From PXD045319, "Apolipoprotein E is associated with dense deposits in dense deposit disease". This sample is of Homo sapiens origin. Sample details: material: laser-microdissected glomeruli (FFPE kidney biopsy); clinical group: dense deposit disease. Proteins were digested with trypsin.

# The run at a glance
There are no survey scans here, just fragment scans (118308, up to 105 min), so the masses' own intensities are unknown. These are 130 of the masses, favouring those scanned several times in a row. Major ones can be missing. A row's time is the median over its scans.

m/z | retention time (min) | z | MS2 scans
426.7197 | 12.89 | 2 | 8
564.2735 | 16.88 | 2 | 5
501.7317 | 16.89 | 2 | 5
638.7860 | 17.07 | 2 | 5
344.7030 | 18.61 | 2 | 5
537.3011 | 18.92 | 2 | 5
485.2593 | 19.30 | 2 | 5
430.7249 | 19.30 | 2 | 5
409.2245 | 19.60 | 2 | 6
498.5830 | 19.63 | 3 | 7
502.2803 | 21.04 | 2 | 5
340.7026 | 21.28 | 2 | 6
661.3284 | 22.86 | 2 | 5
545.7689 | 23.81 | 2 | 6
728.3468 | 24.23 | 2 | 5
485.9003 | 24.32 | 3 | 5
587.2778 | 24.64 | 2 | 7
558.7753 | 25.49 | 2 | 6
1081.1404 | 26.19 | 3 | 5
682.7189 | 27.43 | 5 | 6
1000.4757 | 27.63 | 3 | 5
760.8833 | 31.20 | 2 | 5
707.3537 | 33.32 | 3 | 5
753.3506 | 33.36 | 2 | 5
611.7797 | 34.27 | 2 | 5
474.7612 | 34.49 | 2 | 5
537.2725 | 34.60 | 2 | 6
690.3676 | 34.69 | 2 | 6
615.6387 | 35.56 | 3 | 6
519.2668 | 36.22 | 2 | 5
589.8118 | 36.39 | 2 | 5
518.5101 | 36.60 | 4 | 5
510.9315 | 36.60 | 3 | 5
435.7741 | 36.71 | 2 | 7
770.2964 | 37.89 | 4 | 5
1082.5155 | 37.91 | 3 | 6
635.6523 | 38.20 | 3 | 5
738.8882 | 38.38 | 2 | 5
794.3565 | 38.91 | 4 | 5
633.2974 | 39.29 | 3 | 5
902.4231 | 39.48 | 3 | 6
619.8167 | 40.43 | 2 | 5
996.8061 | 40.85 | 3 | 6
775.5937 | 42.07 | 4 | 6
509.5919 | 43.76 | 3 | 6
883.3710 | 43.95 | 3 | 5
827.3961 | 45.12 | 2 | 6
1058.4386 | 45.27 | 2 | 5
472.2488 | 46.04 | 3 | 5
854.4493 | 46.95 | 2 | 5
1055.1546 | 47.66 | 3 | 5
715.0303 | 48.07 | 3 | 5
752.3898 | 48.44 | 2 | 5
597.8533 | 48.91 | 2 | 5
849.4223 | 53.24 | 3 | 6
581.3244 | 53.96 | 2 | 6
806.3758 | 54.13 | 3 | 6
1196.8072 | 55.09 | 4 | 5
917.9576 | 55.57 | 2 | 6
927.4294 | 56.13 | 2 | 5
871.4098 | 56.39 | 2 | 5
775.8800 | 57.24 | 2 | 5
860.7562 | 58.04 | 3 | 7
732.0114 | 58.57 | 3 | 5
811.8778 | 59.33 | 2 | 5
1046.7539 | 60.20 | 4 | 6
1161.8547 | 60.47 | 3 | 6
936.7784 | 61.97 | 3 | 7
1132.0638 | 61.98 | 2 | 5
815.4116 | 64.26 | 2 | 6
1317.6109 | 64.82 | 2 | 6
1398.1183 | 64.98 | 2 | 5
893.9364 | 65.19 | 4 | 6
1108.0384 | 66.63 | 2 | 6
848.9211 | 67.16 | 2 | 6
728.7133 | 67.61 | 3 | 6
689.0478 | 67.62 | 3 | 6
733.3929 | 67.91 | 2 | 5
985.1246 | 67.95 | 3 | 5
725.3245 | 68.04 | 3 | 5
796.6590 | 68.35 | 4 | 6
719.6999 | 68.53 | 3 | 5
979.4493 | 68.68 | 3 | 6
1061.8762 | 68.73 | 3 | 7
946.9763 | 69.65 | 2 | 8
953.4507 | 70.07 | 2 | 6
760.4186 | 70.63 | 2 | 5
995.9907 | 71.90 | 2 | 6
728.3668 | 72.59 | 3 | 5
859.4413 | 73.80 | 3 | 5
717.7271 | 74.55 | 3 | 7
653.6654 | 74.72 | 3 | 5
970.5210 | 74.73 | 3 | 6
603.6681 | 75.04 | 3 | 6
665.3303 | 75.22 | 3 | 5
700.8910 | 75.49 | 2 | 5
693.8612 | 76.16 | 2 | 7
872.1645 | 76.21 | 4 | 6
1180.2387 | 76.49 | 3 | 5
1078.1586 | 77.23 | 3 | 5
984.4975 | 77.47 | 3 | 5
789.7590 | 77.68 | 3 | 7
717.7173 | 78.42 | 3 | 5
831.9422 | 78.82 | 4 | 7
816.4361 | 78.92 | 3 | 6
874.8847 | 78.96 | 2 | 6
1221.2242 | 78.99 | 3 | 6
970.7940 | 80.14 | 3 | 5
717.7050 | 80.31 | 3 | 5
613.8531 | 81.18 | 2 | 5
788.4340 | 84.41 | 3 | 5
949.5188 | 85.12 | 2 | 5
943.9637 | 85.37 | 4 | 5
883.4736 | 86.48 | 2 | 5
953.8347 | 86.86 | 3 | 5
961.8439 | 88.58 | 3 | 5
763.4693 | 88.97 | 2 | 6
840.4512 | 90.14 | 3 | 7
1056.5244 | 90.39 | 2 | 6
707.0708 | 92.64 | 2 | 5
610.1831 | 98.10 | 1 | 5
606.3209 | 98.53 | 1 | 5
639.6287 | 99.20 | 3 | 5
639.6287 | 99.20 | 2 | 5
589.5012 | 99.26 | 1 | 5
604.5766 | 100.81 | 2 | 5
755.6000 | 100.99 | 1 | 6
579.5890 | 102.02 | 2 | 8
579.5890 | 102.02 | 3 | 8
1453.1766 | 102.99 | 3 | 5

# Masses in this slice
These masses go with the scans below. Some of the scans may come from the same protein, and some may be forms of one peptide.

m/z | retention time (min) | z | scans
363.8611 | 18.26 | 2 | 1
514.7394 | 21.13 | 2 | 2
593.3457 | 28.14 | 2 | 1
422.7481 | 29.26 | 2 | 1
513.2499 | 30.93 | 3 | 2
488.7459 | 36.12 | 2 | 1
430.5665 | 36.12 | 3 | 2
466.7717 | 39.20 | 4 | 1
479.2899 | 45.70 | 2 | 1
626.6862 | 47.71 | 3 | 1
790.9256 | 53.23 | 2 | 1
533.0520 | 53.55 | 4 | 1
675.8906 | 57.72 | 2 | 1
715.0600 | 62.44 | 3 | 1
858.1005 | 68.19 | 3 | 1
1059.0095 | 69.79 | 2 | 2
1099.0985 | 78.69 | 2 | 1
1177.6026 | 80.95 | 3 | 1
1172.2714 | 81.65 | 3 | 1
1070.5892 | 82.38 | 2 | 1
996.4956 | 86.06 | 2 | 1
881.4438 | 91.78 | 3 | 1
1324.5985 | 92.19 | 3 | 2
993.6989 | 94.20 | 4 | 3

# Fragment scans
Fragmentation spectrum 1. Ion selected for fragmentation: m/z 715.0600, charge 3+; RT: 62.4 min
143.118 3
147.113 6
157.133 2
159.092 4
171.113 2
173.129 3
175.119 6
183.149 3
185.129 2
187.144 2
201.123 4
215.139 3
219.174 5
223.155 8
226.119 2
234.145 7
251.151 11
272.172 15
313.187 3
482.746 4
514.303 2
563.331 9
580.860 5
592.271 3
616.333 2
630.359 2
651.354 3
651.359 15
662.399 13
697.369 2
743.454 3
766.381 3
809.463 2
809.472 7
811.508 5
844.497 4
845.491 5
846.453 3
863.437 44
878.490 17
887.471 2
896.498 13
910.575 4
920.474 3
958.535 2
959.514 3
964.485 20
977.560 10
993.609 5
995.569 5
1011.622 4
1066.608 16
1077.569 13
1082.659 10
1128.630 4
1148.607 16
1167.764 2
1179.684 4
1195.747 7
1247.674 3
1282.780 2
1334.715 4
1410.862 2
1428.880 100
Candidate: HLGVK(+27.99)VFSVAITPDHLEPR
Confidence: fairly high
Peak annotations: y(1) (175.119) | y(2) (272.172) | y(4) (514.303) | y(5) (651.359) | y(6) (766.381) | y(7) (863.437) | y(8) (964.485) | y(8)++ (482.746) | y(9) (1077.569) | y(10) (1148.607) | y(11) (1247.674) | y(12) (1334.715) | b(2) (251.151) | b(5) (563.331) | b(6) (662.399) | b(7) (809.463) | b(8) (896.498) | b(9) (995.569) | b(10) (1066.608) | b(11) (1179.684) | b(8)-H2O (878.490) | b(9)-H2O (977.560) | a(2) (223.155) | internal LG-CO (143.118) | internal AI-CO (157.133) | internal LG (171.113) | internal AI (185.129) | internal IT-CO (187.144) | internal IT (215.139) | internal GVK(+27.99) (313.187) | internal PDHLE (592.271)

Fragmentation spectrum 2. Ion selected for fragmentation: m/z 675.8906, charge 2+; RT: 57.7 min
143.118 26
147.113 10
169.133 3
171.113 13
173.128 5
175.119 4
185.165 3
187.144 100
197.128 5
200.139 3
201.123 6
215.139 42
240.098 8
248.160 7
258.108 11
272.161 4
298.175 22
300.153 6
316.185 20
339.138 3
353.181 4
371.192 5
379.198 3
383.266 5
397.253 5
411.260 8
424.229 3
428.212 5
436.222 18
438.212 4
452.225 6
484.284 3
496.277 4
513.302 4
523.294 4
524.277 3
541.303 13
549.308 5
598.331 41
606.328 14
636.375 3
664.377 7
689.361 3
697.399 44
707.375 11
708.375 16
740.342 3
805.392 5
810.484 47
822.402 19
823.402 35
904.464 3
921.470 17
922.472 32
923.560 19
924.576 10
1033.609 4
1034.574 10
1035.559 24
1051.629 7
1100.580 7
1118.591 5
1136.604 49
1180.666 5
Candidate: GLEQLLVGGSHLK
Confidence: high
Peak annotations: y(1) (147.113) | y(3) (397.253) | y(4) (484.284) | y(6) (598.331) | y(7) (697.399) | y(9) (923.560) | y(10) (1051.629) | y(11) (1180.666) | b(2) (171.113) | b(3) (300.153) | b(4) (428.212) | b(5) (541.303) | b(8) (810.484) | y(10)-H2O (1033.609) | b(5)-H2O (523.294) | b(5)-NH3 (524.277) | b(6)-H2O (636.375) | a(2) (143.118) | a(3) (272.161) | a(5) (513.302) | internal GGSH (339.138) | internal LEQ-H2O (353.181) | internal LEQ (371.192) | internal LLVG (383.266)
Probable co-eluting peptide: TLTIVDTGIGMTK [z=2] - b(2) (215.139) | y(2) (248.160) | b(3) (316.185) | y(3) (379.198) | y(4) (436.222) | y(5) (549.308) | y(6) (606.328) | y(7) (707.375) | y(8) (822.402) | y(9) (921.470)

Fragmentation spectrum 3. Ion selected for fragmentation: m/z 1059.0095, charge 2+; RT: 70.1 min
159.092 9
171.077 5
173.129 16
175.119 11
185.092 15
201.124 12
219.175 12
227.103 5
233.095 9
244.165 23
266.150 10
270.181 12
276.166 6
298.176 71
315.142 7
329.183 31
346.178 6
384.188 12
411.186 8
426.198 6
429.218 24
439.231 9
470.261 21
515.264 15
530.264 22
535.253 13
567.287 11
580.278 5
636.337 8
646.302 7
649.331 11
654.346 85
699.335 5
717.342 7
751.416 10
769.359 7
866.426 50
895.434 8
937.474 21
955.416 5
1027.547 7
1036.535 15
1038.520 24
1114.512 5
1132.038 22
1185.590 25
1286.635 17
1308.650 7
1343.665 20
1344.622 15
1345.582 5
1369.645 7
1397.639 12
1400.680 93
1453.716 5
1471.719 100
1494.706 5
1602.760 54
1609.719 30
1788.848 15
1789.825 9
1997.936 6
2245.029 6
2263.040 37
Candidate: SLQWMAGGTFTGEALQYTR
Confidence: high
Peak annotations: y(1) (175.119) | y(2) (276.166) | y(3) (439.231) | y(4) (567.287) | y(6) (751.416) | y(8) (937.474) | y(9) (1038.520) | y(10) (1185.590) | y(11) (1286.635) | y(12) (1343.665) | y(13) (1400.680) | y(14) (1471.719) | y(15) (1602.760) | y(16) (1788.848) | b(2) (201.124) | b(3) (329.183) | b(4) (515.264) | b(5) (646.302) | b(6) (717.342) | y(14)-H2O (1453.716) | b(6)-H2O (699.335) | a(2) (173.129) | Imm-W (159.092)

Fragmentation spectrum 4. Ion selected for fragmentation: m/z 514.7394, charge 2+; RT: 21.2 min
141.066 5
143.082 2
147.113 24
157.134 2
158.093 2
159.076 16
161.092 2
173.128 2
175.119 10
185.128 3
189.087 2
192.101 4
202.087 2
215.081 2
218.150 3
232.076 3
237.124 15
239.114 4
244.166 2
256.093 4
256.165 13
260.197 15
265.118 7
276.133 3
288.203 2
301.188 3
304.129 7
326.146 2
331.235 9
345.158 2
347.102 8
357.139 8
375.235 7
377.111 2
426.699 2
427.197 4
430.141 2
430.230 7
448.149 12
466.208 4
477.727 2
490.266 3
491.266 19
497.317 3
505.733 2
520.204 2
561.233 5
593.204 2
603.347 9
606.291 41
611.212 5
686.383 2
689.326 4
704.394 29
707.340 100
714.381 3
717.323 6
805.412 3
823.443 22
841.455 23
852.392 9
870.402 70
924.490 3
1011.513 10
Candidate: GTYTDC(+57.02)AIK
Confidence: high
Peak annotations: y(1) (147.113) | y(2) (260.197) | y(3) (331.235) | y(4) (491.266) | y(5) (606.291) | y(6) (707.340) | y(7) (870.402) | b(2) (159.076) | y(6)-H2O (689.326) | y(7)-H2O (852.392) | y(7)-H2O++ (426.699) | b(2)-H2O (141.066) | b(3)-H2O (304.129) | b(5)-H2O (520.204) | precursor-H2O++ (505.733) | internal AI-CO (157.134) | internal AI (185.128) | internal C(+57.02)A (232.076) | internal TY-CO (237.124) | internal TY (265.118) | internal C(+57.02)AI (345.158) | internal DC(+57.02)A (347.102) | internal TDC(+57.02) (377.111) | internal TDC(+57.02)A (448.149)
Probable co-eluting peptide: STHTLDLSR [z=2] - y(1) (175.119) | b(2) (189.087) | b(3) (326.146) | y(3) (375.235) | y(4) (490.266) | y(5) (603.347) | y(6) (704.394) | y(7) (841.455)

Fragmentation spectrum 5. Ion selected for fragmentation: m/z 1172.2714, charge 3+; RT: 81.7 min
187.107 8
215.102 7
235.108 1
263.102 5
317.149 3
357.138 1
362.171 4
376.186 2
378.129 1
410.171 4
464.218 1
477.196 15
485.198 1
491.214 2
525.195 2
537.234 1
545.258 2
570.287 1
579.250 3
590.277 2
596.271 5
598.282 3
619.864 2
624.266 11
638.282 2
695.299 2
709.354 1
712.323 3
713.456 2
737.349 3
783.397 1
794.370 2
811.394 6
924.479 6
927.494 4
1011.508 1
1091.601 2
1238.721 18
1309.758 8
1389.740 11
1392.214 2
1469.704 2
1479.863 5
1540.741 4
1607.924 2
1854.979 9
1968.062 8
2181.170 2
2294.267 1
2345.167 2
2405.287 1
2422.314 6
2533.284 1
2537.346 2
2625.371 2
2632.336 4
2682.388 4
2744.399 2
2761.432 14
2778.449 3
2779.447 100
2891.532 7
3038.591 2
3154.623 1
Candidate: DVFDFIPGSDQLNVISC(+57.02)QGLAPSQGRPGLSLVK
Confidence: high
Peak annotations: y(7) (713.456) | y(12) (1238.721) | y(12)++ (619.864) | y(13) (1309.758) | y(15) (1479.863) | y(16) (1607.924) | y(18) (1854.979) | y(19) (1968.062) | y(21) (2181.170) | y(22) (2294.267) | y(23) (2422.314) | y(24) (2537.346) | y(27) (2778.449) | y(27)++ (1389.740) | y(28) (2891.532) | y(29) (3038.591) | b(2) (215.102) | b(3) (362.171) | b(4) (477.196) | b(5) (624.266) | b(6) (737.349) | y(23)-NH3 (2405.287) | y(27)-NH3 (2761.432) | b(28)-H2O++ (1469.704) | a(2) (187.107) | a(5) (596.271) | a(6) (709.354) | internal FD-CO (235.108) | internal FD (263.102) | internal PGSD (357.138) | internal DFI (376.186) | internal FDF (410.171) | internal PGSDQ (485.198) | internal PGSDQL (598.282)

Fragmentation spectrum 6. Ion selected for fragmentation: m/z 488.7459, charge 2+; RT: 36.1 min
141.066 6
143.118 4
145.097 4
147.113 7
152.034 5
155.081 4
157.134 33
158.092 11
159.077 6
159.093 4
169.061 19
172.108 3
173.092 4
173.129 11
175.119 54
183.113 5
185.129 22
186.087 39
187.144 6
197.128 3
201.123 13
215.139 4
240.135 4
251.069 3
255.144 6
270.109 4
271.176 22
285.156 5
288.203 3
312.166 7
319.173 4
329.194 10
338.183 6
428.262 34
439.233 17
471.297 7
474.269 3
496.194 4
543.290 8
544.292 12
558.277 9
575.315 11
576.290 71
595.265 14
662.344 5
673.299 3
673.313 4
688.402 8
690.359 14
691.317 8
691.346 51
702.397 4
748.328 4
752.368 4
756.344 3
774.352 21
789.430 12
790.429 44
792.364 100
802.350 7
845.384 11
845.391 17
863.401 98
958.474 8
Candidate: IATDHTYR
Confidence: high
Peak annotations: y(1) (175.119) | y(2) (338.183) | y(3) (439.233) | y(4) (576.290) | y(5) (691.317) | y(6) (792.364) | y(7) (863.401) | b(2) (185.129) | y(1)-NH3 (158.092) | y(4)-H2O (558.277) | y(5)-H2O (673.299) | y(6)-H2O (774.352) | y(7)-H2O (845.391) | a(2) (157.134) | internal AT-CO (145.097) | internal AT-H2O (155.081) | internal AT (173.092)

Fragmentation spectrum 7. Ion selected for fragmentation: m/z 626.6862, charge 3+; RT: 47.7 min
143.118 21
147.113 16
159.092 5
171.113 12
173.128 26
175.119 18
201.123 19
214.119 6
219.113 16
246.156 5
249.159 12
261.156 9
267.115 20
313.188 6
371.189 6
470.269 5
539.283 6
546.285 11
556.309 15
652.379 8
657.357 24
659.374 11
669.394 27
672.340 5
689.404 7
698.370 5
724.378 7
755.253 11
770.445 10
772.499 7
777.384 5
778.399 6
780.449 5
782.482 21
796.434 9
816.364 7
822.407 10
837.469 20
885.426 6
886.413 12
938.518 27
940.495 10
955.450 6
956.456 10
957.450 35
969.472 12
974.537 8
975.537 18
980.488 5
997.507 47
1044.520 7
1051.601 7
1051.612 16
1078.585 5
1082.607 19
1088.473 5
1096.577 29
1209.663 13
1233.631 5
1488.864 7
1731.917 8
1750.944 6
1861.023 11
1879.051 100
Candidate: KGLEQLLVGGSHLK(+27.99)ENK
Confidence: fairly high
Peak annotations: y(1) (147.113) | y(2) (261.156) | y(4) (546.285) | y(5) (659.374) | y(6) (796.434) | y(8) (940.495) | y(9) (997.507) | y(10) (1096.577) | y(11) (1209.663) | b(5) (556.309) | b(6) (669.394) | b(7) (782.482) | b(11) (1082.607) | b(14) (1488.864) | b(16) (1731.917) | y(9)-NH3 (980.488) | b(5)-NH3 (539.283) | internal VGG (214.119)

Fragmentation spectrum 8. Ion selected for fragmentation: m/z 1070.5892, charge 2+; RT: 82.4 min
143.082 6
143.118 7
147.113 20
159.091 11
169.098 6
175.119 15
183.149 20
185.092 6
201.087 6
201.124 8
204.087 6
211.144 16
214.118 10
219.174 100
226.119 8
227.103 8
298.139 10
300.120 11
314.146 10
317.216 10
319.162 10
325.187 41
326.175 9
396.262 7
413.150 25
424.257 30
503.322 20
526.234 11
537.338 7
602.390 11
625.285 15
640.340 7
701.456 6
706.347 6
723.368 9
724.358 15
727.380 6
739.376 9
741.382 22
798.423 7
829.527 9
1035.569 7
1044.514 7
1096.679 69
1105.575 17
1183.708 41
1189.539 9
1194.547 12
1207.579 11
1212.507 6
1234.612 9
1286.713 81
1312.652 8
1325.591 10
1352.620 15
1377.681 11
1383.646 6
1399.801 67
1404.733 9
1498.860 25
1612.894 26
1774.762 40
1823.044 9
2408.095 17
Candidate: DTTPLNVLCSPGIQVVSVGIK
Confidence: high
Peak annotations: y(1) (147.113) | y(3) (317.216) | y(5) (503.322) | y(6) (602.390) | y(7) (701.456) | y(8) (829.527) | y(11) (1096.679) | y(12) (1183.708) | y(13) (1286.713) | y(14) (1399.801) | y(15) (1498.860) | y(16) (1612.894) | y(18) (1823.044) | b(7) (741.382) | b(10) (1044.514) | b(3)-H2O (300.120) | b(6)-NH3 (625.285) | b(7)-H2O (723.368) | b(7)-NH3 (724.358) | internal PL-CO (183.149) | internal SP (185.092) | internal PL (211.144) | internal NV (214.118) | internal PLN (325.187) | internal PLNV (424.257) | internal PLNVL (537.338)

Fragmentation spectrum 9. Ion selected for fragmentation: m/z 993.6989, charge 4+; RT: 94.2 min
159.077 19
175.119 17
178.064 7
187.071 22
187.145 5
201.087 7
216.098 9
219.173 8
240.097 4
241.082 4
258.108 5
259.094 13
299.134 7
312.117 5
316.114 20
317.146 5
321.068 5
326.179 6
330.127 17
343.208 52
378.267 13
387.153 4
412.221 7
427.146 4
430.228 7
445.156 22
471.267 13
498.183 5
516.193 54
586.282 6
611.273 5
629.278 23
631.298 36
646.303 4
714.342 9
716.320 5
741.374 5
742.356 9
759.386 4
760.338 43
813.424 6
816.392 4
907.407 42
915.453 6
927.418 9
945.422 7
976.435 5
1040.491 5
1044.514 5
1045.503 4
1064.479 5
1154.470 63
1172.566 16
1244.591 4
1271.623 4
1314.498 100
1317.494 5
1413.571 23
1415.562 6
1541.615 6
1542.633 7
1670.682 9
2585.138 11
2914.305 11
Candidate: DAEEAISQTIDTIVDMIKNN(+0.98)VEQVC(+57.02)C(+57.02)SFEC(+57.02)QPAR
Confidence: low
Other candidates: DAEEAISQTIDTIVDMIKN(+0.98)NVEQVC(+57.02)C(+57.02)SFEC(+57.02)QPAR [very low]
The peaks do not settle the modification site.
Peak annotations (top candidate): y(1) (175.119) | y(3) (343.208) | y(4) (471.267) | y(5) (631.298) | y(6) (760.338) | y(7) (907.407) | y(9) (1154.470) | y(10) (1314.498) | y(11) (1413.571) | y(12) (1541.615) | y(13) (1670.682) | y(21) (2585.138) | y(24) (2914.305) | b(2) (187.071) | b(3) (316.114) | b(4) (445.156) | b(5) (516.193) | b(6) (629.278) | b(9) (945.422) | b(19)++ (1044.514) | y(3)-NH3 (326.179) | y(8)-H2O (976.435) | b(4)-H2O (427.146) | b(5)-H2O (498.183) | b(6)-H2O (611.273) | b(10)-H2O (1040.491) | a(2) (159.077) | internal AE (201.087) | internal SQ (216.098) | internal EQ-H2O (240.097) | internal EE-H2O (241.082) | internal EQ (258.108) | internal EE (259.094) | internal SQT-H2O (299.134) | internal AEE-H2O (312.117) | internal SQT (317.146) | internal C(+57.02)C(+57.02) (321.068) | internal AEE (330.127) | internal ISQT (430.228)

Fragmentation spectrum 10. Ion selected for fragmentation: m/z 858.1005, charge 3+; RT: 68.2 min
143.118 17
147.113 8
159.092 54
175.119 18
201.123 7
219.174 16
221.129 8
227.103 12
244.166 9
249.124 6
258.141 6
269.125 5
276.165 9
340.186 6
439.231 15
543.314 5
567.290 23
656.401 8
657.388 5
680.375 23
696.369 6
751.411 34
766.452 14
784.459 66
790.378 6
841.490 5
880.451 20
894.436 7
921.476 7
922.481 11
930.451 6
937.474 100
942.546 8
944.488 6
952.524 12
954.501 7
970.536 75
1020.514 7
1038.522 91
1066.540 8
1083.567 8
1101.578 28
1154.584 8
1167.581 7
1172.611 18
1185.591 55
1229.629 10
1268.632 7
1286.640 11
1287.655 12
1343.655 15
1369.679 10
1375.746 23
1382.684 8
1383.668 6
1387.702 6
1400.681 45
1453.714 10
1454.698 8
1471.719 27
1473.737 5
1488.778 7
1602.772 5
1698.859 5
Compared with scan 3, this peptide measures about 455.28 Da heavier. Shared peaks include scan 3's y(6), y(8), y(9), y(10), y(12), y(13), y(14) and y(15). Moved by the same mass: scan 3's b(2) to 656.401 (b(6) here), b(3) to 784.459 (b(7) here), b(4) to 970.536 (b(8) here), b(5) to 1101.578 (b(9) here), b(6) to 1172.611 (b(10) here).
Candidate: EAIK(+14.02)SLQWMAGGTFTGEALQYTR
Confidence: medium
Other candidates: E(+14.02)AIKSLQWMAGGTFTGEALQYTR [very low]
The peaks do not settle the modification site.
Peak annotations (top candidate): y(1) (175.119) | y(2) (276.165) | y(3) (439.231) | y(4) (567.290) | y(5) (680.375) | y(6) (751.411) | y(7) (880.451) | y(8) (937.474) | y(9) (1038.522) | y(10) (1185.591) | y(12) (1343.655) | y(13) (1400.681) | y(14) (1471.719) | y(15) (1602.772) | b(5) (543.314) | b(6) (656.401) | b(7) (784.459) | b(8) (970.536) | b(9) (1101.578) | b(10) (1172.611) | b(11) (1229.629) | b(13) (1387.702) | y(9)-H2O (1020.514) | y(10)-H2O (1167.581) | y(13)-H2O (1382.684) | y(13)-NH3 (1383.668) | y(14)-H2O (1453.714) | y(14)-NH3 (1454.698) | b(7)-H2O (766.452) | b(8)-H2O (952.524) | b(9)-H2O (1083.567) | b(12)-H2O (1268.632) | b(13)-H2O (1369.679) | a(8) (942.546) | precursor++ (1286.640) | internal SL (201.123) | internal TF-CO (221.129) | internal TF (249.124) | Imm-W (159.092)

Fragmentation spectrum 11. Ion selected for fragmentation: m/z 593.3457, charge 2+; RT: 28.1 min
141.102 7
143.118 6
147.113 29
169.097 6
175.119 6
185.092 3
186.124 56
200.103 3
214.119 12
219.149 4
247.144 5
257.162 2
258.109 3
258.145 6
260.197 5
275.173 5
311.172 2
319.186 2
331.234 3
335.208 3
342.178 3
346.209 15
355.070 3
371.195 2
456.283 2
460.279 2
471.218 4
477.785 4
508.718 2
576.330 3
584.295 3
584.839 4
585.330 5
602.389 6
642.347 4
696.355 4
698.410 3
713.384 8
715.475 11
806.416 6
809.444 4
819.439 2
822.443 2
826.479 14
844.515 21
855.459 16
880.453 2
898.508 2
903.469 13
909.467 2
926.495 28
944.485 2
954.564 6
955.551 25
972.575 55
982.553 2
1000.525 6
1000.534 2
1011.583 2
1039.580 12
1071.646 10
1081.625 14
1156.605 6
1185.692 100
Candidate: NVQELK(+14.02)EAIK
Confidence: fairly high
Other candidates: NVQELKE(+14.02)AIK [very low]
The peaks do not settle the modification site.
Peak annotations (top candidate): y(1) (147.113) | y(2) (260.197) | y(3) (331.234) | y(4) (460.279) | y(5) (602.389) | y(6) (715.475) | y(7) (844.515) | y(8) (972.575) | y(9) (1071.646) | b(2) (214.119) | b(3) (342.178) | b(4) (471.218) | b(7) (855.459) | b(8) (926.495) | b(9) (1039.580) | y(8)-H2O (954.564) | y(8)-NH3 (955.551) | y(8)-H2O++ (477.785) | b(8)-NH3 (909.467) | a(2) (186.124) | a(9) (1011.583) | precursor-NH3++ (584.839) | precursor (1185.692) | internal QE (258.109) | internal QEL (371.195) | internal LK(+14.02)EA (456.283)

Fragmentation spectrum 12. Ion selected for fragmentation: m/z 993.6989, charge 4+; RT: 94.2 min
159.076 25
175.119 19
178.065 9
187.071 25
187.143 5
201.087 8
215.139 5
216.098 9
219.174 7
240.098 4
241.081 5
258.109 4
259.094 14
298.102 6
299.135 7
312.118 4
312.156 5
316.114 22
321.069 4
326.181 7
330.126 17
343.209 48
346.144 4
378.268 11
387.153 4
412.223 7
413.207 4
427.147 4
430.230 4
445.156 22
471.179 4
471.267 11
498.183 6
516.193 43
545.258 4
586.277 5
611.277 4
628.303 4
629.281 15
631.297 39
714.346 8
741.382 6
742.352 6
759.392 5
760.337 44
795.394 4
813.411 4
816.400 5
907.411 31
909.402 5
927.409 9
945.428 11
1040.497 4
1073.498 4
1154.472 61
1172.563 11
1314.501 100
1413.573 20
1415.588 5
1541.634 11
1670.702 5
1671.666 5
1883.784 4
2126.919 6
Candidate: DAEEAISQTIDTIVDMIKN(+0.98)NVEQVC(+57.02)C(+57.02)SFEC(+57.02)QPAR
Confidence: low
Other candidates: DAEEAISQTIDTIVDMIKNN(+0.98)VEQVC(+57.02)C(+57.02)SFEC(+57.02)QPAR [very low]; DAEEAISQTIDTIVDMIKNNVEQ(+0.98)VC(+57.02)C(+57.02)SFEC(+57.02)QPAR [very low]
The peaks do not settle the modification site.
Peak annotations (top candidate): y(1) (175.119) | y(3) (343.209) | y(4) (471.267) | y(5) (631.297) | y(6) (760.337) | y(7) (907.411) | y(9) (1154.472) | y(10) (1314.501) | y(11) (1413.573) | y(12) (1541.634) | y(15) (1883.784) | y(17) (2126.919) | b(2) (187.071) | b(3) (316.114) | b(4) (445.156) | b(5) (516.193) | b(6) (629.281) | y(3)-NH3 (326.181) | b(3)-H2O (298.102) | b(4)-H2O (427.147) | b(5)-H2O (498.183) | b(9)-H2O (927.409) | b(10)-H2O (1040.497) | a(2) (159.076) | internal TI-CO (187.143) | internal AE (201.087) | internal TI (215.139) | internal SQ (216.098) | internal EQ-H2O (240.098) | internal EE-H2O (241.081) | internal EQ (258.109) | internal EE (259.094) | internal C(+57.02)C(+57.02) (321.069) | internal VDM (346.144) | internal ISQT (430.230)

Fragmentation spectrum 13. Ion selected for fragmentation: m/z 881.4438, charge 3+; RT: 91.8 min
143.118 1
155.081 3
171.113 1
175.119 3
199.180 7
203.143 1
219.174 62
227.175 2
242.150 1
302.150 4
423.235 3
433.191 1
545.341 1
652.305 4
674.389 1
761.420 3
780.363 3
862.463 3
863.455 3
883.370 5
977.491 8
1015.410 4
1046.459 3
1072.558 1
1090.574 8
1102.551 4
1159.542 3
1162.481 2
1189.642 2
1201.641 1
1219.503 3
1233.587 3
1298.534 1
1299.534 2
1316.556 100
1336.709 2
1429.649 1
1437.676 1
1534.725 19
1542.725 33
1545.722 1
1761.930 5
Candidate: AVAFQDCPVDLFFVLDTSESVALR
Confidence: high
Peak annotations: y(1) (175.119) | y(5) (545.341) | y(6) (674.389) | y(7) (761.420) | y(8) (862.463) | y(9) (977.491) | y(10) (1090.574) | y(11) (1189.642) | y(12) (1336.709) | b(2) (171.113) | b(3) (242.150) | b(10) (1046.459) | b(11) (1159.542) | y(10)-H2O (1072.558) | a(2) (143.118)

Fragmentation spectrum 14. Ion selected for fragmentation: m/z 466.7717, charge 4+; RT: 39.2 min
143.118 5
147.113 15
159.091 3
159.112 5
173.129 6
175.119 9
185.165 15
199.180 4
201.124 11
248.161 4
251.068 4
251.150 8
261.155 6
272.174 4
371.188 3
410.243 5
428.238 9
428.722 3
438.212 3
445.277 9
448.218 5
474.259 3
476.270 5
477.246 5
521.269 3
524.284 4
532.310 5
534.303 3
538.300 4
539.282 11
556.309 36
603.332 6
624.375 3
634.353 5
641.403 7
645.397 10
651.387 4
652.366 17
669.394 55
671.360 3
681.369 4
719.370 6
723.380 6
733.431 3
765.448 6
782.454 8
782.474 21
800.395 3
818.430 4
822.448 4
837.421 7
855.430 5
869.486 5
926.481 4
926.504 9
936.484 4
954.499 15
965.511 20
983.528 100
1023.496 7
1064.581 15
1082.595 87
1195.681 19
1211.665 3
Against scan 7, this peptide measures about 13.98 Da lighter. Recurring here: scan 7's b(5), b(6), b(7), y(1) and y(2). Moved by the same mass: that scan's y(4) to 532.310, y(5) to 645.397, y(6) to 782.454, y(8) to 926.504, y(9) to 983.528.
Candidate: KGLEQLLVGGSHLK(+14.02)ENK
Confidence: medium
Other candidates: KGLEQLLVGGSHLKE(+14.02)NK [very low]
The peaks do not settle the modification site.
Peak annotations (top candidate): y(1) (147.113) | y(2) (261.155) | y(4) (532.310) | y(5) (645.397) | y(6) (782.454) | y(7) (869.486) | y(8) (926.504) | y(9) (983.528) | y(10) (1082.595) | y(11) (1195.681) | b(5) (556.309) | b(6) (669.394) | b(7) (782.474) | y(9)-H2O (965.511) | y(10)-H2O (1064.581) | b(4)-H2O (410.243) | b(5)-H2O (538.300) | b(5)-NH3 (539.282) | b(6)-H2O (651.387) | b(6)-NH3 (652.366) | b(7)-NH3 (765.448) | a(6) (641.403) | internal HL (251.150)

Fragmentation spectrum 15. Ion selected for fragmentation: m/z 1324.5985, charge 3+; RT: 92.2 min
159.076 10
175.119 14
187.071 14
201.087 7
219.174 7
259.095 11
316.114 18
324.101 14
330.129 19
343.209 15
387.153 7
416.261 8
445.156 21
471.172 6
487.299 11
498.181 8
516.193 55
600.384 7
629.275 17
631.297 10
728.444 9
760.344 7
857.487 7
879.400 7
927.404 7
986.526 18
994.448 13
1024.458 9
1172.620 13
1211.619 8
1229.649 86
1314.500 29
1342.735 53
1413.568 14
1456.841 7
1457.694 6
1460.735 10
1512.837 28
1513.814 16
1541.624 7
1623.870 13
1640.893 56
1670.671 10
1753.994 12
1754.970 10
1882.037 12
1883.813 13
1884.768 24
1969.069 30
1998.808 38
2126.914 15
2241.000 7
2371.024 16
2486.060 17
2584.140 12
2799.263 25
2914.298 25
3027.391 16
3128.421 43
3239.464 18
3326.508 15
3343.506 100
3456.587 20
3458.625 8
Candidate: DAEEAISQTIDTIVDMIKNN(+0.98)VEQVC(+57.02)C(+57.02)SFEC(+57.02)QPAR
Confidence: fairly high
Other candidates: DAEEAISQTIDTIVDMIKN(+0.98)NVEQVC(+57.02)C(+57.02)SFEC(+57.02)QPAR [very low]
The peaks do not settle the modification site.
Peak annotations (top candidate): y(1) (175.119) | y(3) (343.209) | y(5) (631.297) | y(6) (760.344) | y(8) (994.448) | y(10) (1314.500) | y(11) (1413.568) | y(12) (1541.624) | y(13) (1670.671) | y(15) (1884.768) | y(16) (1998.808) | y(17) (2126.914) | y(19) (2371.024) | y(20) (2486.060) | y(23) (2799.263) | y(24) (2914.298) | y(25) (3027.391) | y(26) (3128.421) | y(28) (3343.506) | y(29) (3456.587) | b(2) (187.071) | b(3) (316.114) | b(4) (445.156) | b(5) (516.193) | b(6) (629.275) | y(27)-NH3 (3239.464) | y(28)-NH3 (3326.508) | b(5)-H2O (498.181) | b(9)-H2O (927.404) | a(2) (159.076) | internal AE (201.087) | internal EE (259.095) | internal AEE (330.129)

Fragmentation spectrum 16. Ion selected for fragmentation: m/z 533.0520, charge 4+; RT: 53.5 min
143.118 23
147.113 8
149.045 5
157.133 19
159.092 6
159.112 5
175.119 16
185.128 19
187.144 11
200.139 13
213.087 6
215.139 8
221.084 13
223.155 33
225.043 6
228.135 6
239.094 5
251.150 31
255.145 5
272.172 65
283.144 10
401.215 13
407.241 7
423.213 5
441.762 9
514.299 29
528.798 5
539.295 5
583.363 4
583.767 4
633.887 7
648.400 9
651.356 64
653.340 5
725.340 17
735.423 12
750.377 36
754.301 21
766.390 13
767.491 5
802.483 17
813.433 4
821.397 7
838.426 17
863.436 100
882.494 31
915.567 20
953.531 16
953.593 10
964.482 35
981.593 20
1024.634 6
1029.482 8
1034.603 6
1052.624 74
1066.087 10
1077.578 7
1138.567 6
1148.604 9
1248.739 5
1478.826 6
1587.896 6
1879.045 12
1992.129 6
Against scan 1, this peptide measures about 13.98 Da lighter. The peaks in common include that scan's y(2), y(4), y(5), y(6), y(7), y(8), y(9) and y(10). Shifted by that mass: that scan's b(9) to 981.593, b(10) to 1052.624.
Candidate: HLGVK(+14.02)VFSVAITPDHLEPR
Confidence: fairly high
Peak annotations: y(1) (175.119) | y(2) (272.172) | y(3) (401.215) | y(4) (514.299) | y(5) (651.356) | y(6) (766.390) | y(7) (863.436) | y(8) (964.482) | y(9) (1077.578) | y(9)++ (539.295) | y(10) (1148.604) | y(17) (1879.045) | y(18) (1992.129) | b(2) (251.150) | b(4) (407.241) | b(8)++ (441.762) | b(9) (981.593) | b(10) (1052.624) | b(11)++ (583.363) | b(12)++ (633.887) | b(14) (1478.826) | y(2)-NH3 (255.145) | y(7)-H2O++ (423.213) | b(10)-H2O (1034.603) | b(12)-H2O (1248.739) | a(2) (223.155) | a(9) (953.593) | a(10) (1024.634) | precursor-NH3++++ (528.798) | internal AI-CO (157.133) | internal AI (185.128) | internal IT-CO (187.144) | internal PD (213.087) | internal IT (215.139)

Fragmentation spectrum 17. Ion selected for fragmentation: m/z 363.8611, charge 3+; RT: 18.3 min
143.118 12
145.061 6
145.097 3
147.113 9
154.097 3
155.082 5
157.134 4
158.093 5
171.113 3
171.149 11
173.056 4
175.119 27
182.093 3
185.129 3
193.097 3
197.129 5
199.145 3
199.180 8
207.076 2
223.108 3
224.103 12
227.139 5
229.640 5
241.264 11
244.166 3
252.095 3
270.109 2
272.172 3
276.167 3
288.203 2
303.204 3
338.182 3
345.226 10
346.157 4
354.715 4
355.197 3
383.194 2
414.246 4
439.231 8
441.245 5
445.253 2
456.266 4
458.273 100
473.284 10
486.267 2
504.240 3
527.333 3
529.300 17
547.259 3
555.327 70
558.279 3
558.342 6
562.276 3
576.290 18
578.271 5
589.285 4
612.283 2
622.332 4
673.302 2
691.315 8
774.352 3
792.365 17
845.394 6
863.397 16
Relative to scan 6, the neutral mass is about 113.08 Da heavier. Shared peaks include scan 6's y(1), y(2), y(3), y(4), y(5), y(6) and y(7).
Candidate: IIATDHTYR
Confidence: high
Peak annotations: y(1) (175.119) | y(2) (338.182) | y(3) (439.231) | y(4) (576.290) | y(5) (691.315) | y(6) (792.365) | y(7) (863.397) | y(1)-NH3 (158.093) | y(4)-H2O (558.279) | y(5)-H2O (673.302) | y(6)-H2O (774.352) | y(7)-H2O (845.394) | a(2) (199.180)

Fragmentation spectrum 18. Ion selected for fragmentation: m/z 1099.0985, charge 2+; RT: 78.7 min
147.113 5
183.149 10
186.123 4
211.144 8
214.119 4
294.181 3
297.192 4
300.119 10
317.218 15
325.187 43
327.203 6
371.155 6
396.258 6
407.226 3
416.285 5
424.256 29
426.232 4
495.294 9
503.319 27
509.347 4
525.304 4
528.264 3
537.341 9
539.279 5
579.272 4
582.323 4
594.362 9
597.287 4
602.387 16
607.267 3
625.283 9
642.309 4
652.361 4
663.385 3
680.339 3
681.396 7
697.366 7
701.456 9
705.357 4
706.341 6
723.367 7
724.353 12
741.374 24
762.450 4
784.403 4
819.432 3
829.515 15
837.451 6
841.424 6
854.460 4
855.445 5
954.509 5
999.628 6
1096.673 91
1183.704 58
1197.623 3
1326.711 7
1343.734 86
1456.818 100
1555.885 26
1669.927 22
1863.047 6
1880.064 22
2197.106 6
Against scan 8, the neutral mass is about 57.02 Da heavier. The peaks in common include that scan's y(1), y(3), y(5), y(6), y(7), y(8), y(11) and y(12). Shifted by that mass: scan 8's y(13) to 1343.734, y(14) to 1456.818, y(15) to 1555.885, y(16) to 1669.927, y(18) to 1880.064.
Candidate: DTTPLNVLC(+57.02)SPGIQVVSVGIK
Confidence: high
Peak annotations: y(1) (147.113) | y(3) (317.218) | y(4) (416.285) | y(5) (503.319) | y(6) (602.387) | y(7) (701.456) | y(8) (829.515) | y(10) (999.628) | y(11) (1096.673) | y(12) (1183.704) | y(13) (1343.734) | y(14) (1456.818) | y(15) (1555.885) | y(16) (1669.927) | y(18) (1880.064) | b(5) (528.264) | b(6) (642.309) | b(7) (741.374) | b(8) (854.460) | y(13)-NH3 (1326.711) | y(18)-NH3 (1863.047) | b(3)-H2O (300.119) | b(6)-NH3 (625.283) | b(7)-H2O (723.367) | b(7)-NH3 (724.353) | internal PL-CO (183.149) | internal NV-CO (186.123) | internal PL (211.144) | internal NV (214.119) | internal PLN (325.187) | internal LNV (327.203) | internal PLNV (424.256) | internal TPLN (426.232) | internal PGIQV (495.294) | internal PLNVL (537.341) | internal PGIQVV (594.362) | internal PLNVLC(+57.02) (697.366)

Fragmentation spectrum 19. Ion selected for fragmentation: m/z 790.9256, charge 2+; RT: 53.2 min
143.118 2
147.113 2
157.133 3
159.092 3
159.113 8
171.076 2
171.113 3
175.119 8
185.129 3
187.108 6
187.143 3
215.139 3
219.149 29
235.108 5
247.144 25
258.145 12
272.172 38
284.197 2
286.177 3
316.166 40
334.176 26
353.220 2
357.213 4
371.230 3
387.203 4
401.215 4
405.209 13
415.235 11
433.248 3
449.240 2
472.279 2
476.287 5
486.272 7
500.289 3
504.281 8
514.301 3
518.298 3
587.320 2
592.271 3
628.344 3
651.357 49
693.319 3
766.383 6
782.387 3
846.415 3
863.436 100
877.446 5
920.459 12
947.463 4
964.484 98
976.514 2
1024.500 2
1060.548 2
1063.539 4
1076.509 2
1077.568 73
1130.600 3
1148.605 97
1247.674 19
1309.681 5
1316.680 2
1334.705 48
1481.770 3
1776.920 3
Against scan 16, the neutral mass is about 548.34 Da lighter. The peaks in common include scan 16's y(3), y(4), y(5), y(6), y(7), y(8), y(9) and y(10). Moved by the same mass: that scan's b(9) to 433.248 (b(4) here), b(10) to 504.281 (b(5) here).
Candidate: VFSVAITPDHLEPR
Confidence: high
Peak annotations: y(1) (175.119) | y(2) (272.172) | y(3) (401.215) | y(4) (514.301) | y(5) (651.357) | y(6) (766.383) | y(7) (863.436) | y(8) (964.484) | y(9) (1077.568) | y(10) (1148.605) | y(11) (1247.674) | y(12) (1334.705) | y(13) (1481.770) | b(2) (247.144) | b(3) (334.176) | b(4) (433.248) | b(5) (504.281) | b(12) (1309.681) | y(7)-NH3 (846.415) | y(8)-NH3 (947.463) | y(9)-NH3 (1060.548) | y(10)-H2O (1130.600) | b(3)-H2O (316.166) | b(4)-H2O (415.235) | b(5)-H2O (486.272) | a(2) (219.149) | a(5) (476.287) | internal VA-CO (143.118) | internal AI-CO (157.133) | internal SV-CO (159.113) | internal VA (171.113) | internal AI (185.129) | internal SV (187.108) | internal IT-CO (187.143) | internal IT (215.139) | internal FS (235.108) | internal SVA (258.145) | internal VAI (284.197) | internal AIT (286.177) | internal SVAI (371.230) | internal PDHLE (592.271)

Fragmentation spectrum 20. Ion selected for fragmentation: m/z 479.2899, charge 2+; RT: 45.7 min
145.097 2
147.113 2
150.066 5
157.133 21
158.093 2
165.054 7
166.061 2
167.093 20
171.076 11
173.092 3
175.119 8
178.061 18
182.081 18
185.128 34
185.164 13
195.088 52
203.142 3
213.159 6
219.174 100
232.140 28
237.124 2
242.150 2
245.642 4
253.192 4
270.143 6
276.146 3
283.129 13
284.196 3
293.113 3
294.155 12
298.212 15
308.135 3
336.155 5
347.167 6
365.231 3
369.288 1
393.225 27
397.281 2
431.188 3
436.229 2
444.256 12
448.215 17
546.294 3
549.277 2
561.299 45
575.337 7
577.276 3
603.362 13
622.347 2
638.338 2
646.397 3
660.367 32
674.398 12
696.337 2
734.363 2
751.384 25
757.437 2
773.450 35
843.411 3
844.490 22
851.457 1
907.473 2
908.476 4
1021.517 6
Candidate: IALVITDGR
Confidence: high
Peak annotations: y(1) (175.119) | y(2) (232.140) | y(3) (347.167) | y(4) (448.215) | y(5) (561.299) | y(6) (660.367) | y(7) (773.450) | y(8) (844.490) | b(2) (185.128) | b(3) (298.212) | b(4) (397.281) | y(1)-NH3 (158.093) | y(4)-NH3 (431.188) | a(2) (157.133) | a(4) (369.288) | internal ALV (284.196)

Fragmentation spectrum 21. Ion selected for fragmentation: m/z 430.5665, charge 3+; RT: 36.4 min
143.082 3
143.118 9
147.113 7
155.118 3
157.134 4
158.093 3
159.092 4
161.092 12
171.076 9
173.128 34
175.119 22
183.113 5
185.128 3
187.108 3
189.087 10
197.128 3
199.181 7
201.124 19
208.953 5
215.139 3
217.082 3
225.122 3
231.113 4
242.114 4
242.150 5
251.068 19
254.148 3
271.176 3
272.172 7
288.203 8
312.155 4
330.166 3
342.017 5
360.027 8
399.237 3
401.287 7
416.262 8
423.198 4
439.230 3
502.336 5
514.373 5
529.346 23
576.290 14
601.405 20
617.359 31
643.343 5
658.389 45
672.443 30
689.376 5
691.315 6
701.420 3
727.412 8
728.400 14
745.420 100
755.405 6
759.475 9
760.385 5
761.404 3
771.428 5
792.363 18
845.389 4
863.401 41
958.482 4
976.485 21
Relative to scan 17, the neutral mass is about 200.12 Da heavier. The peaks in common include that scan's y(1), y(3), y(4), y(5), y(6) and y(7).
Candidate: LSIIATDHTYR
Confidence: high
Peak annotations: y(1) (175.119) | y(3) (439.230) | y(4) (576.290) | y(5) (691.315) | y(6) (792.363) | y(7) (863.401) | y(8) (976.485) | b(2) (201.124) | y(1)-NH3 (158.093) | y(7)-H2O (845.389) | y(7)-H2O++ (423.198) | y(8)-H2O (958.482) | b(2)-H2O (183.113) | a(2) (173.128)
Probable co-eluting peptide: TSASIILR [z=2] - b(2) (189.087) | y(2) (288.203) | y(3) (401.287) | y(4) (514.373) | y(5) (601.405) | y(6) (672.443) | y(7) (759.475)

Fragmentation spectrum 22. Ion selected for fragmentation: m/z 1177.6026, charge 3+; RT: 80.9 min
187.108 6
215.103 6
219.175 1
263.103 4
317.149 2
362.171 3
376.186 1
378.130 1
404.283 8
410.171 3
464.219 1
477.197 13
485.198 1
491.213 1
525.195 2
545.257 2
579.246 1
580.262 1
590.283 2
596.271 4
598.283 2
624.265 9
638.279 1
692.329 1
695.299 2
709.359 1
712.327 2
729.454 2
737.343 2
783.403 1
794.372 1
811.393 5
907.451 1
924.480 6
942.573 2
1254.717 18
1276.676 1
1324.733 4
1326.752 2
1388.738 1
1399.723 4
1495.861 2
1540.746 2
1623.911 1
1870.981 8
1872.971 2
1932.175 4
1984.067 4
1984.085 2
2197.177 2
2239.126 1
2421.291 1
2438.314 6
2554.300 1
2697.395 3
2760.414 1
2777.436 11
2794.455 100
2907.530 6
Candidate: DVFDFIPGSDQLNVISC(+57.02)QGLAPSQGRP(+15.99)GLSLVK
Confidence: very low
Peak annotations: y(7) (729.454) | y(9) (942.573) | y(12) (1254.717) | y(15) (1495.861) | y(16) (1623.911) | y(18) (1870.981) | y(19) (1984.067) | y(21) (2197.177) | y(23) (2438.314) | y(26) (2697.395) | y(27) (2794.455) | y(28) (2907.530) | b(2) (215.103) | b(3) (362.171) | b(4) (477.197) | b(5) (624.265) | y(23)-NH3 (2421.291) | y(27)-NH3 (2777.436) | a(2) (187.108) | a(5) (596.271) | internal FD (263.103) | internal DFI (376.186) | internal FDF (410.171) | internal PGSDQ (485.198) | internal PGSDQL (598.283)

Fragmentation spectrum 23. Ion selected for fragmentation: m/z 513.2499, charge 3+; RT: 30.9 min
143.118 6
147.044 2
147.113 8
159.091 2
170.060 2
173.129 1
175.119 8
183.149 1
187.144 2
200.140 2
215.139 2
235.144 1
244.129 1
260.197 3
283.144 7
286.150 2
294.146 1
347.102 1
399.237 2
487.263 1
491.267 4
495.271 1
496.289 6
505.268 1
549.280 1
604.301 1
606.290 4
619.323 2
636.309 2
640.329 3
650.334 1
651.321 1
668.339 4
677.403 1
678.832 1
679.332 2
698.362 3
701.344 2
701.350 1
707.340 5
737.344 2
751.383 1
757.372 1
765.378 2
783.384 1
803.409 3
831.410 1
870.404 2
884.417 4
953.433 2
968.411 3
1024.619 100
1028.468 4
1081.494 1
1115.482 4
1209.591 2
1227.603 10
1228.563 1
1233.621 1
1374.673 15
Relative to scan 4, the neutral mass is about 509.26 Da heavier. Recurring here: scan 4's y(1), y(2), y(4), y(5), y(6) and y(7). Shifted by that mass: that scan's b(2) to 668.339 (b(6) here).
Candidate: YFGK(+14.02)GTYTDC(+57.02)AIK
Confidence: fairly high
Peak annotations: y(1) (147.113) | y(2) (260.197) | y(4) (491.267) | y(5) (606.290) | y(6) (707.340) | y(7) (870.404) | y(9) (1028.468) | y(11) (1227.603) | y(12) (1374.673) | b(6) (668.339) | b(7) (831.410) | y(8)-H2O (953.433) | y(11)-H2O (1209.591) | y(12)-H2O++ (678.832) | y(12)-NH3++ (679.332) | b(5)-H2O (549.280) | b(6)-H2O (650.334) | b(6)-NH3 (651.321) | a(2) (283.144) | a(7) (803.409) | internal DC(+57.02)A (347.102)

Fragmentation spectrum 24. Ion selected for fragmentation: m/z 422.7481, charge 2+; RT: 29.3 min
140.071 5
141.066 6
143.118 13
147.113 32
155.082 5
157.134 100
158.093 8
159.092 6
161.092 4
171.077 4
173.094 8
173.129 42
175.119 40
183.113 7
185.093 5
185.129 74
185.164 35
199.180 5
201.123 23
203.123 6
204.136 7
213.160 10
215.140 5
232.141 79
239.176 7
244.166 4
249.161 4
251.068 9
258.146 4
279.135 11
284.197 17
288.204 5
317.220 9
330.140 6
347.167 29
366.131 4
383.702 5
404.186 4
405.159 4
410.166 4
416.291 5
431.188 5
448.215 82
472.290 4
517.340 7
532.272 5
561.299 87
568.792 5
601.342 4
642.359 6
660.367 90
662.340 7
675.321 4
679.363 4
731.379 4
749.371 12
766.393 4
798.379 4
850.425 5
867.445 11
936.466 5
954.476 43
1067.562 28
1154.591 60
Against scan 20, this peptide measures about 113.08 Da lighter. The peaks in common include scan 20's y(1), y(2), y(3), y(4), y(5) and y(6). Shifted by that mass: scan 20's b(3) to 185.129 (b(2) here), b(4) to 284.197 (b(3) here).
Candidate: ALVITDGR
Confidence: high
Peak annotations: y(1) (175.119) | y(2) (232.141) | y(3) (347.167) | y(4) (448.215) | y(5) (561.299) | y(6) (660.367) | b(2) (185.129) | b(3) (284.197) | y(1)-NH3 (158.093) | y(3)-NH3 (330.140) | y(4)-NH3 (431.188) | y(6)-H2O (642.359) | a(2) (157.134) | internal LV-CO (185.164) | internal LV (213.160) | internal IT (215.140)

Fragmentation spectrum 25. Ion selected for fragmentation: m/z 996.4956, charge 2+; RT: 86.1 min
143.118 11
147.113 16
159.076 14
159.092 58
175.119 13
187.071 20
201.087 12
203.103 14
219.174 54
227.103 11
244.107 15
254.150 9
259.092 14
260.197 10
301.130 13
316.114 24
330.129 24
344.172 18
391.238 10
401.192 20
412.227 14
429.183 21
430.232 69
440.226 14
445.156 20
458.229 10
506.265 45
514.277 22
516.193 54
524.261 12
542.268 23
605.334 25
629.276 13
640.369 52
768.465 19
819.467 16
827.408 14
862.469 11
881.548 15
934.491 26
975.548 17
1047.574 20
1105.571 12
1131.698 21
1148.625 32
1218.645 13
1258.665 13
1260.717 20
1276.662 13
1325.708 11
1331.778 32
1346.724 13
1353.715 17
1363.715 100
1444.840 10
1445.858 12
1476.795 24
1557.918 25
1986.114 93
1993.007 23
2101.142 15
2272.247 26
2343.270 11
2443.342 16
Against scan 15, the neutral mass is about 1979.80 Da lighter. Shared peaks include that scan's b(2), b(3), b(4), b(5) and b(6). Moved by the same mass: scan 15's y(17) to 147.113 (y(1) here), y(20) to 506.265 (y(4) here), y(23) to 819.467 (y(7) here), y(24) to 934.491 (y(8) here), y(25) to 1047.574 (y(9) here).
Candidate: DAEEAISQTIDTIVDMIK
Confidence: high
Peak annotations: y(1) (147.113) | y(2) (260.197) | y(3) (391.238) | y(4) (506.265) | y(5) (605.334) | y(7) (819.467) | y(8) (934.491) | y(9) (1047.574) | y(10) (1148.625) | y(12) (1363.715) | y(13) (1476.795) | b(2) (187.071) | b(3) (316.114) | b(4) (445.156) | b(5) (516.193) | b(6) (629.276) | y(11)-H2O (1258.665) | a(2) (159.076) | internal AEE (330.129) | internal ISQT (430.232)

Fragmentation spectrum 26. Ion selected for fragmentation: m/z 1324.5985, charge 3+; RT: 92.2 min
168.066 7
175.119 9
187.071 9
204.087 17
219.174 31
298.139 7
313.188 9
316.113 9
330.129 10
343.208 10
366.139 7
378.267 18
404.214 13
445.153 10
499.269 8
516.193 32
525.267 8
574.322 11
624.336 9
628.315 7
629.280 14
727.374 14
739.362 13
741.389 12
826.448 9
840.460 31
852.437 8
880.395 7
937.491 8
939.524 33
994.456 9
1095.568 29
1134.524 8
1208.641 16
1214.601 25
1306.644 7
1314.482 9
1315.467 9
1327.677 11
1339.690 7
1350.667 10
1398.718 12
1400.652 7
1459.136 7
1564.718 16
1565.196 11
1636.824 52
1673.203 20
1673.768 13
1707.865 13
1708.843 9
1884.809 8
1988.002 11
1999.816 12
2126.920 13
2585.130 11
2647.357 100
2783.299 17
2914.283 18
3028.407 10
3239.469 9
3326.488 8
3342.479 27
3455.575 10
Candidate: DAEEAISQTIDTIVDMIKNN(+0.98)VEQVC(+57.02)C(+57.02)SFEC(+57.02)QPAR
Confidence: very low
Other candidates: DAEEAISQTIDTIVDMIKN(+0.98)NVEQVC(+57.02)C(+57.02)SFEC(+57.02)QPAR [very low]; DAEEAISQTIDTIVDMIKNNVEQ(+0.98)VC(+57.02)C(+57.02)SFEC(+57.02)QPAR [very low]
The peaks do not settle the modification site.
Peak annotations (top candidate): y(1) (175.119) | y(3) (343.208) | y(8) (994.456) | y(10) (1314.482) | y(17) (2126.920) | y(21) (2585.130) | y(24) (2914.283) | y(26)++ (1564.718) | b(2) (187.071) | b(3) (316.113) | b(4) (445.153) | b(5) (516.193) | b(6) (629.280) | y(27)-NH3 (3239.469) | y(28)-NH3 (3326.488) | b(25)-H2O++ (1400.652) | internal AEE (330.129)

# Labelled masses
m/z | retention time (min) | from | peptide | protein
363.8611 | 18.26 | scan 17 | IIATDHTYR | COL6A1
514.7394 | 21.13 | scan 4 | GTYTDC(+57.02)AIK | COL6A1
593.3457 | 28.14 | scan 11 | NVQELK(+14.02)EAIK (site uncertain) | COL6A1
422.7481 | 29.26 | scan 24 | ALVITDGR | COL6A1
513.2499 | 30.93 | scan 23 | YFGK(+14.02)GTYTDC(+57.02)AIK | COL6A1
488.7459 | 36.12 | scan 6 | IATDHTYR | COL6A1
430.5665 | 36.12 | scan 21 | LSIIATDHTYR | COL6A1
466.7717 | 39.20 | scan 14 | KGLEQLLVGGSHLK(+14.02)ENK (site uncertain) | COL6A1
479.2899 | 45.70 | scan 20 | IALVITDGR | COL6A1
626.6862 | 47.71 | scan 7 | KGLEQLLVGGSHLK(+27.99)ENK | COL6A1
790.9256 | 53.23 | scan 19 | VFSVAITPDHLEPR | COL6A1
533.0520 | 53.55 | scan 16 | HLGVK(+14.02)VFSVAITPDHLEPR | COL6A1
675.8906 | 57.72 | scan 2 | GLEQLLVGGSHLK | COL6A1
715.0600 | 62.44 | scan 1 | HLGVK(+27.99)VFSVAITPDHLEPR | COL6A1
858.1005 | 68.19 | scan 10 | EAIK(+14.02)SLQWMAGGTFTGEALQYTR (site uncertain) | COL6A1
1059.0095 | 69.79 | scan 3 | SLQWMAGGTFTGEALQYTR | COL6A1
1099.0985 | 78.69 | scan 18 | DTTPLNVLC(+57.02)SPGIQVVSVGIK | COL6A1
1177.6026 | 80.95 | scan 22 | DVFDFIPGSDQLNVISC(+57.02)QGLAPSQGRP(+15.99)GLSLVK (only a guess) | COL6A1, if the peptide is right
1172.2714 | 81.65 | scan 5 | DVFDFIPGSDQLNVISC(+57.02)QGLAPSQGRPGLSLVK | COL6A1
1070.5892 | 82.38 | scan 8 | DTTPLNVLCSPGIQVVSVGIK | COL6A1
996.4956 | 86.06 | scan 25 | DAEEAISQTIDTIVDMIK | COL6A1
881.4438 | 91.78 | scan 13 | AVAFQDCPVDLFFVLDTSESVALR | COL6A1
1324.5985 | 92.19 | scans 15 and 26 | DAEEAISQTIDTIVDMIKNN(+0.98)VEQVC(+57.02)C(+57.02)SFEC(+57.02)QPAR (site uncertain) | COL6A1
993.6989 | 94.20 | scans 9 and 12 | DAEEAISQTIDTIVDMIKN(+0.98)NVEQVC(+57.02)C(+57.02)SFEC(+57.02)QPAR (site uncertain) | COL6A1

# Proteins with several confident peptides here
- Scans 1, 2, 3, 4, 5, 6, 7, 8, 9, 10, 11, 12, 13, 14, 15, 16, 17, 18, 19, 20, 21, 23, 24, 25 and 26: 19 peptides of Collagen alpha-1(VI) chain (COL6A1, P12109). These scans cover residues 28-51, 122-151, 181-210, 223-256, 683-711, 723-731 and 737-790 of its 1028 residues. Scan 22 may belong here too.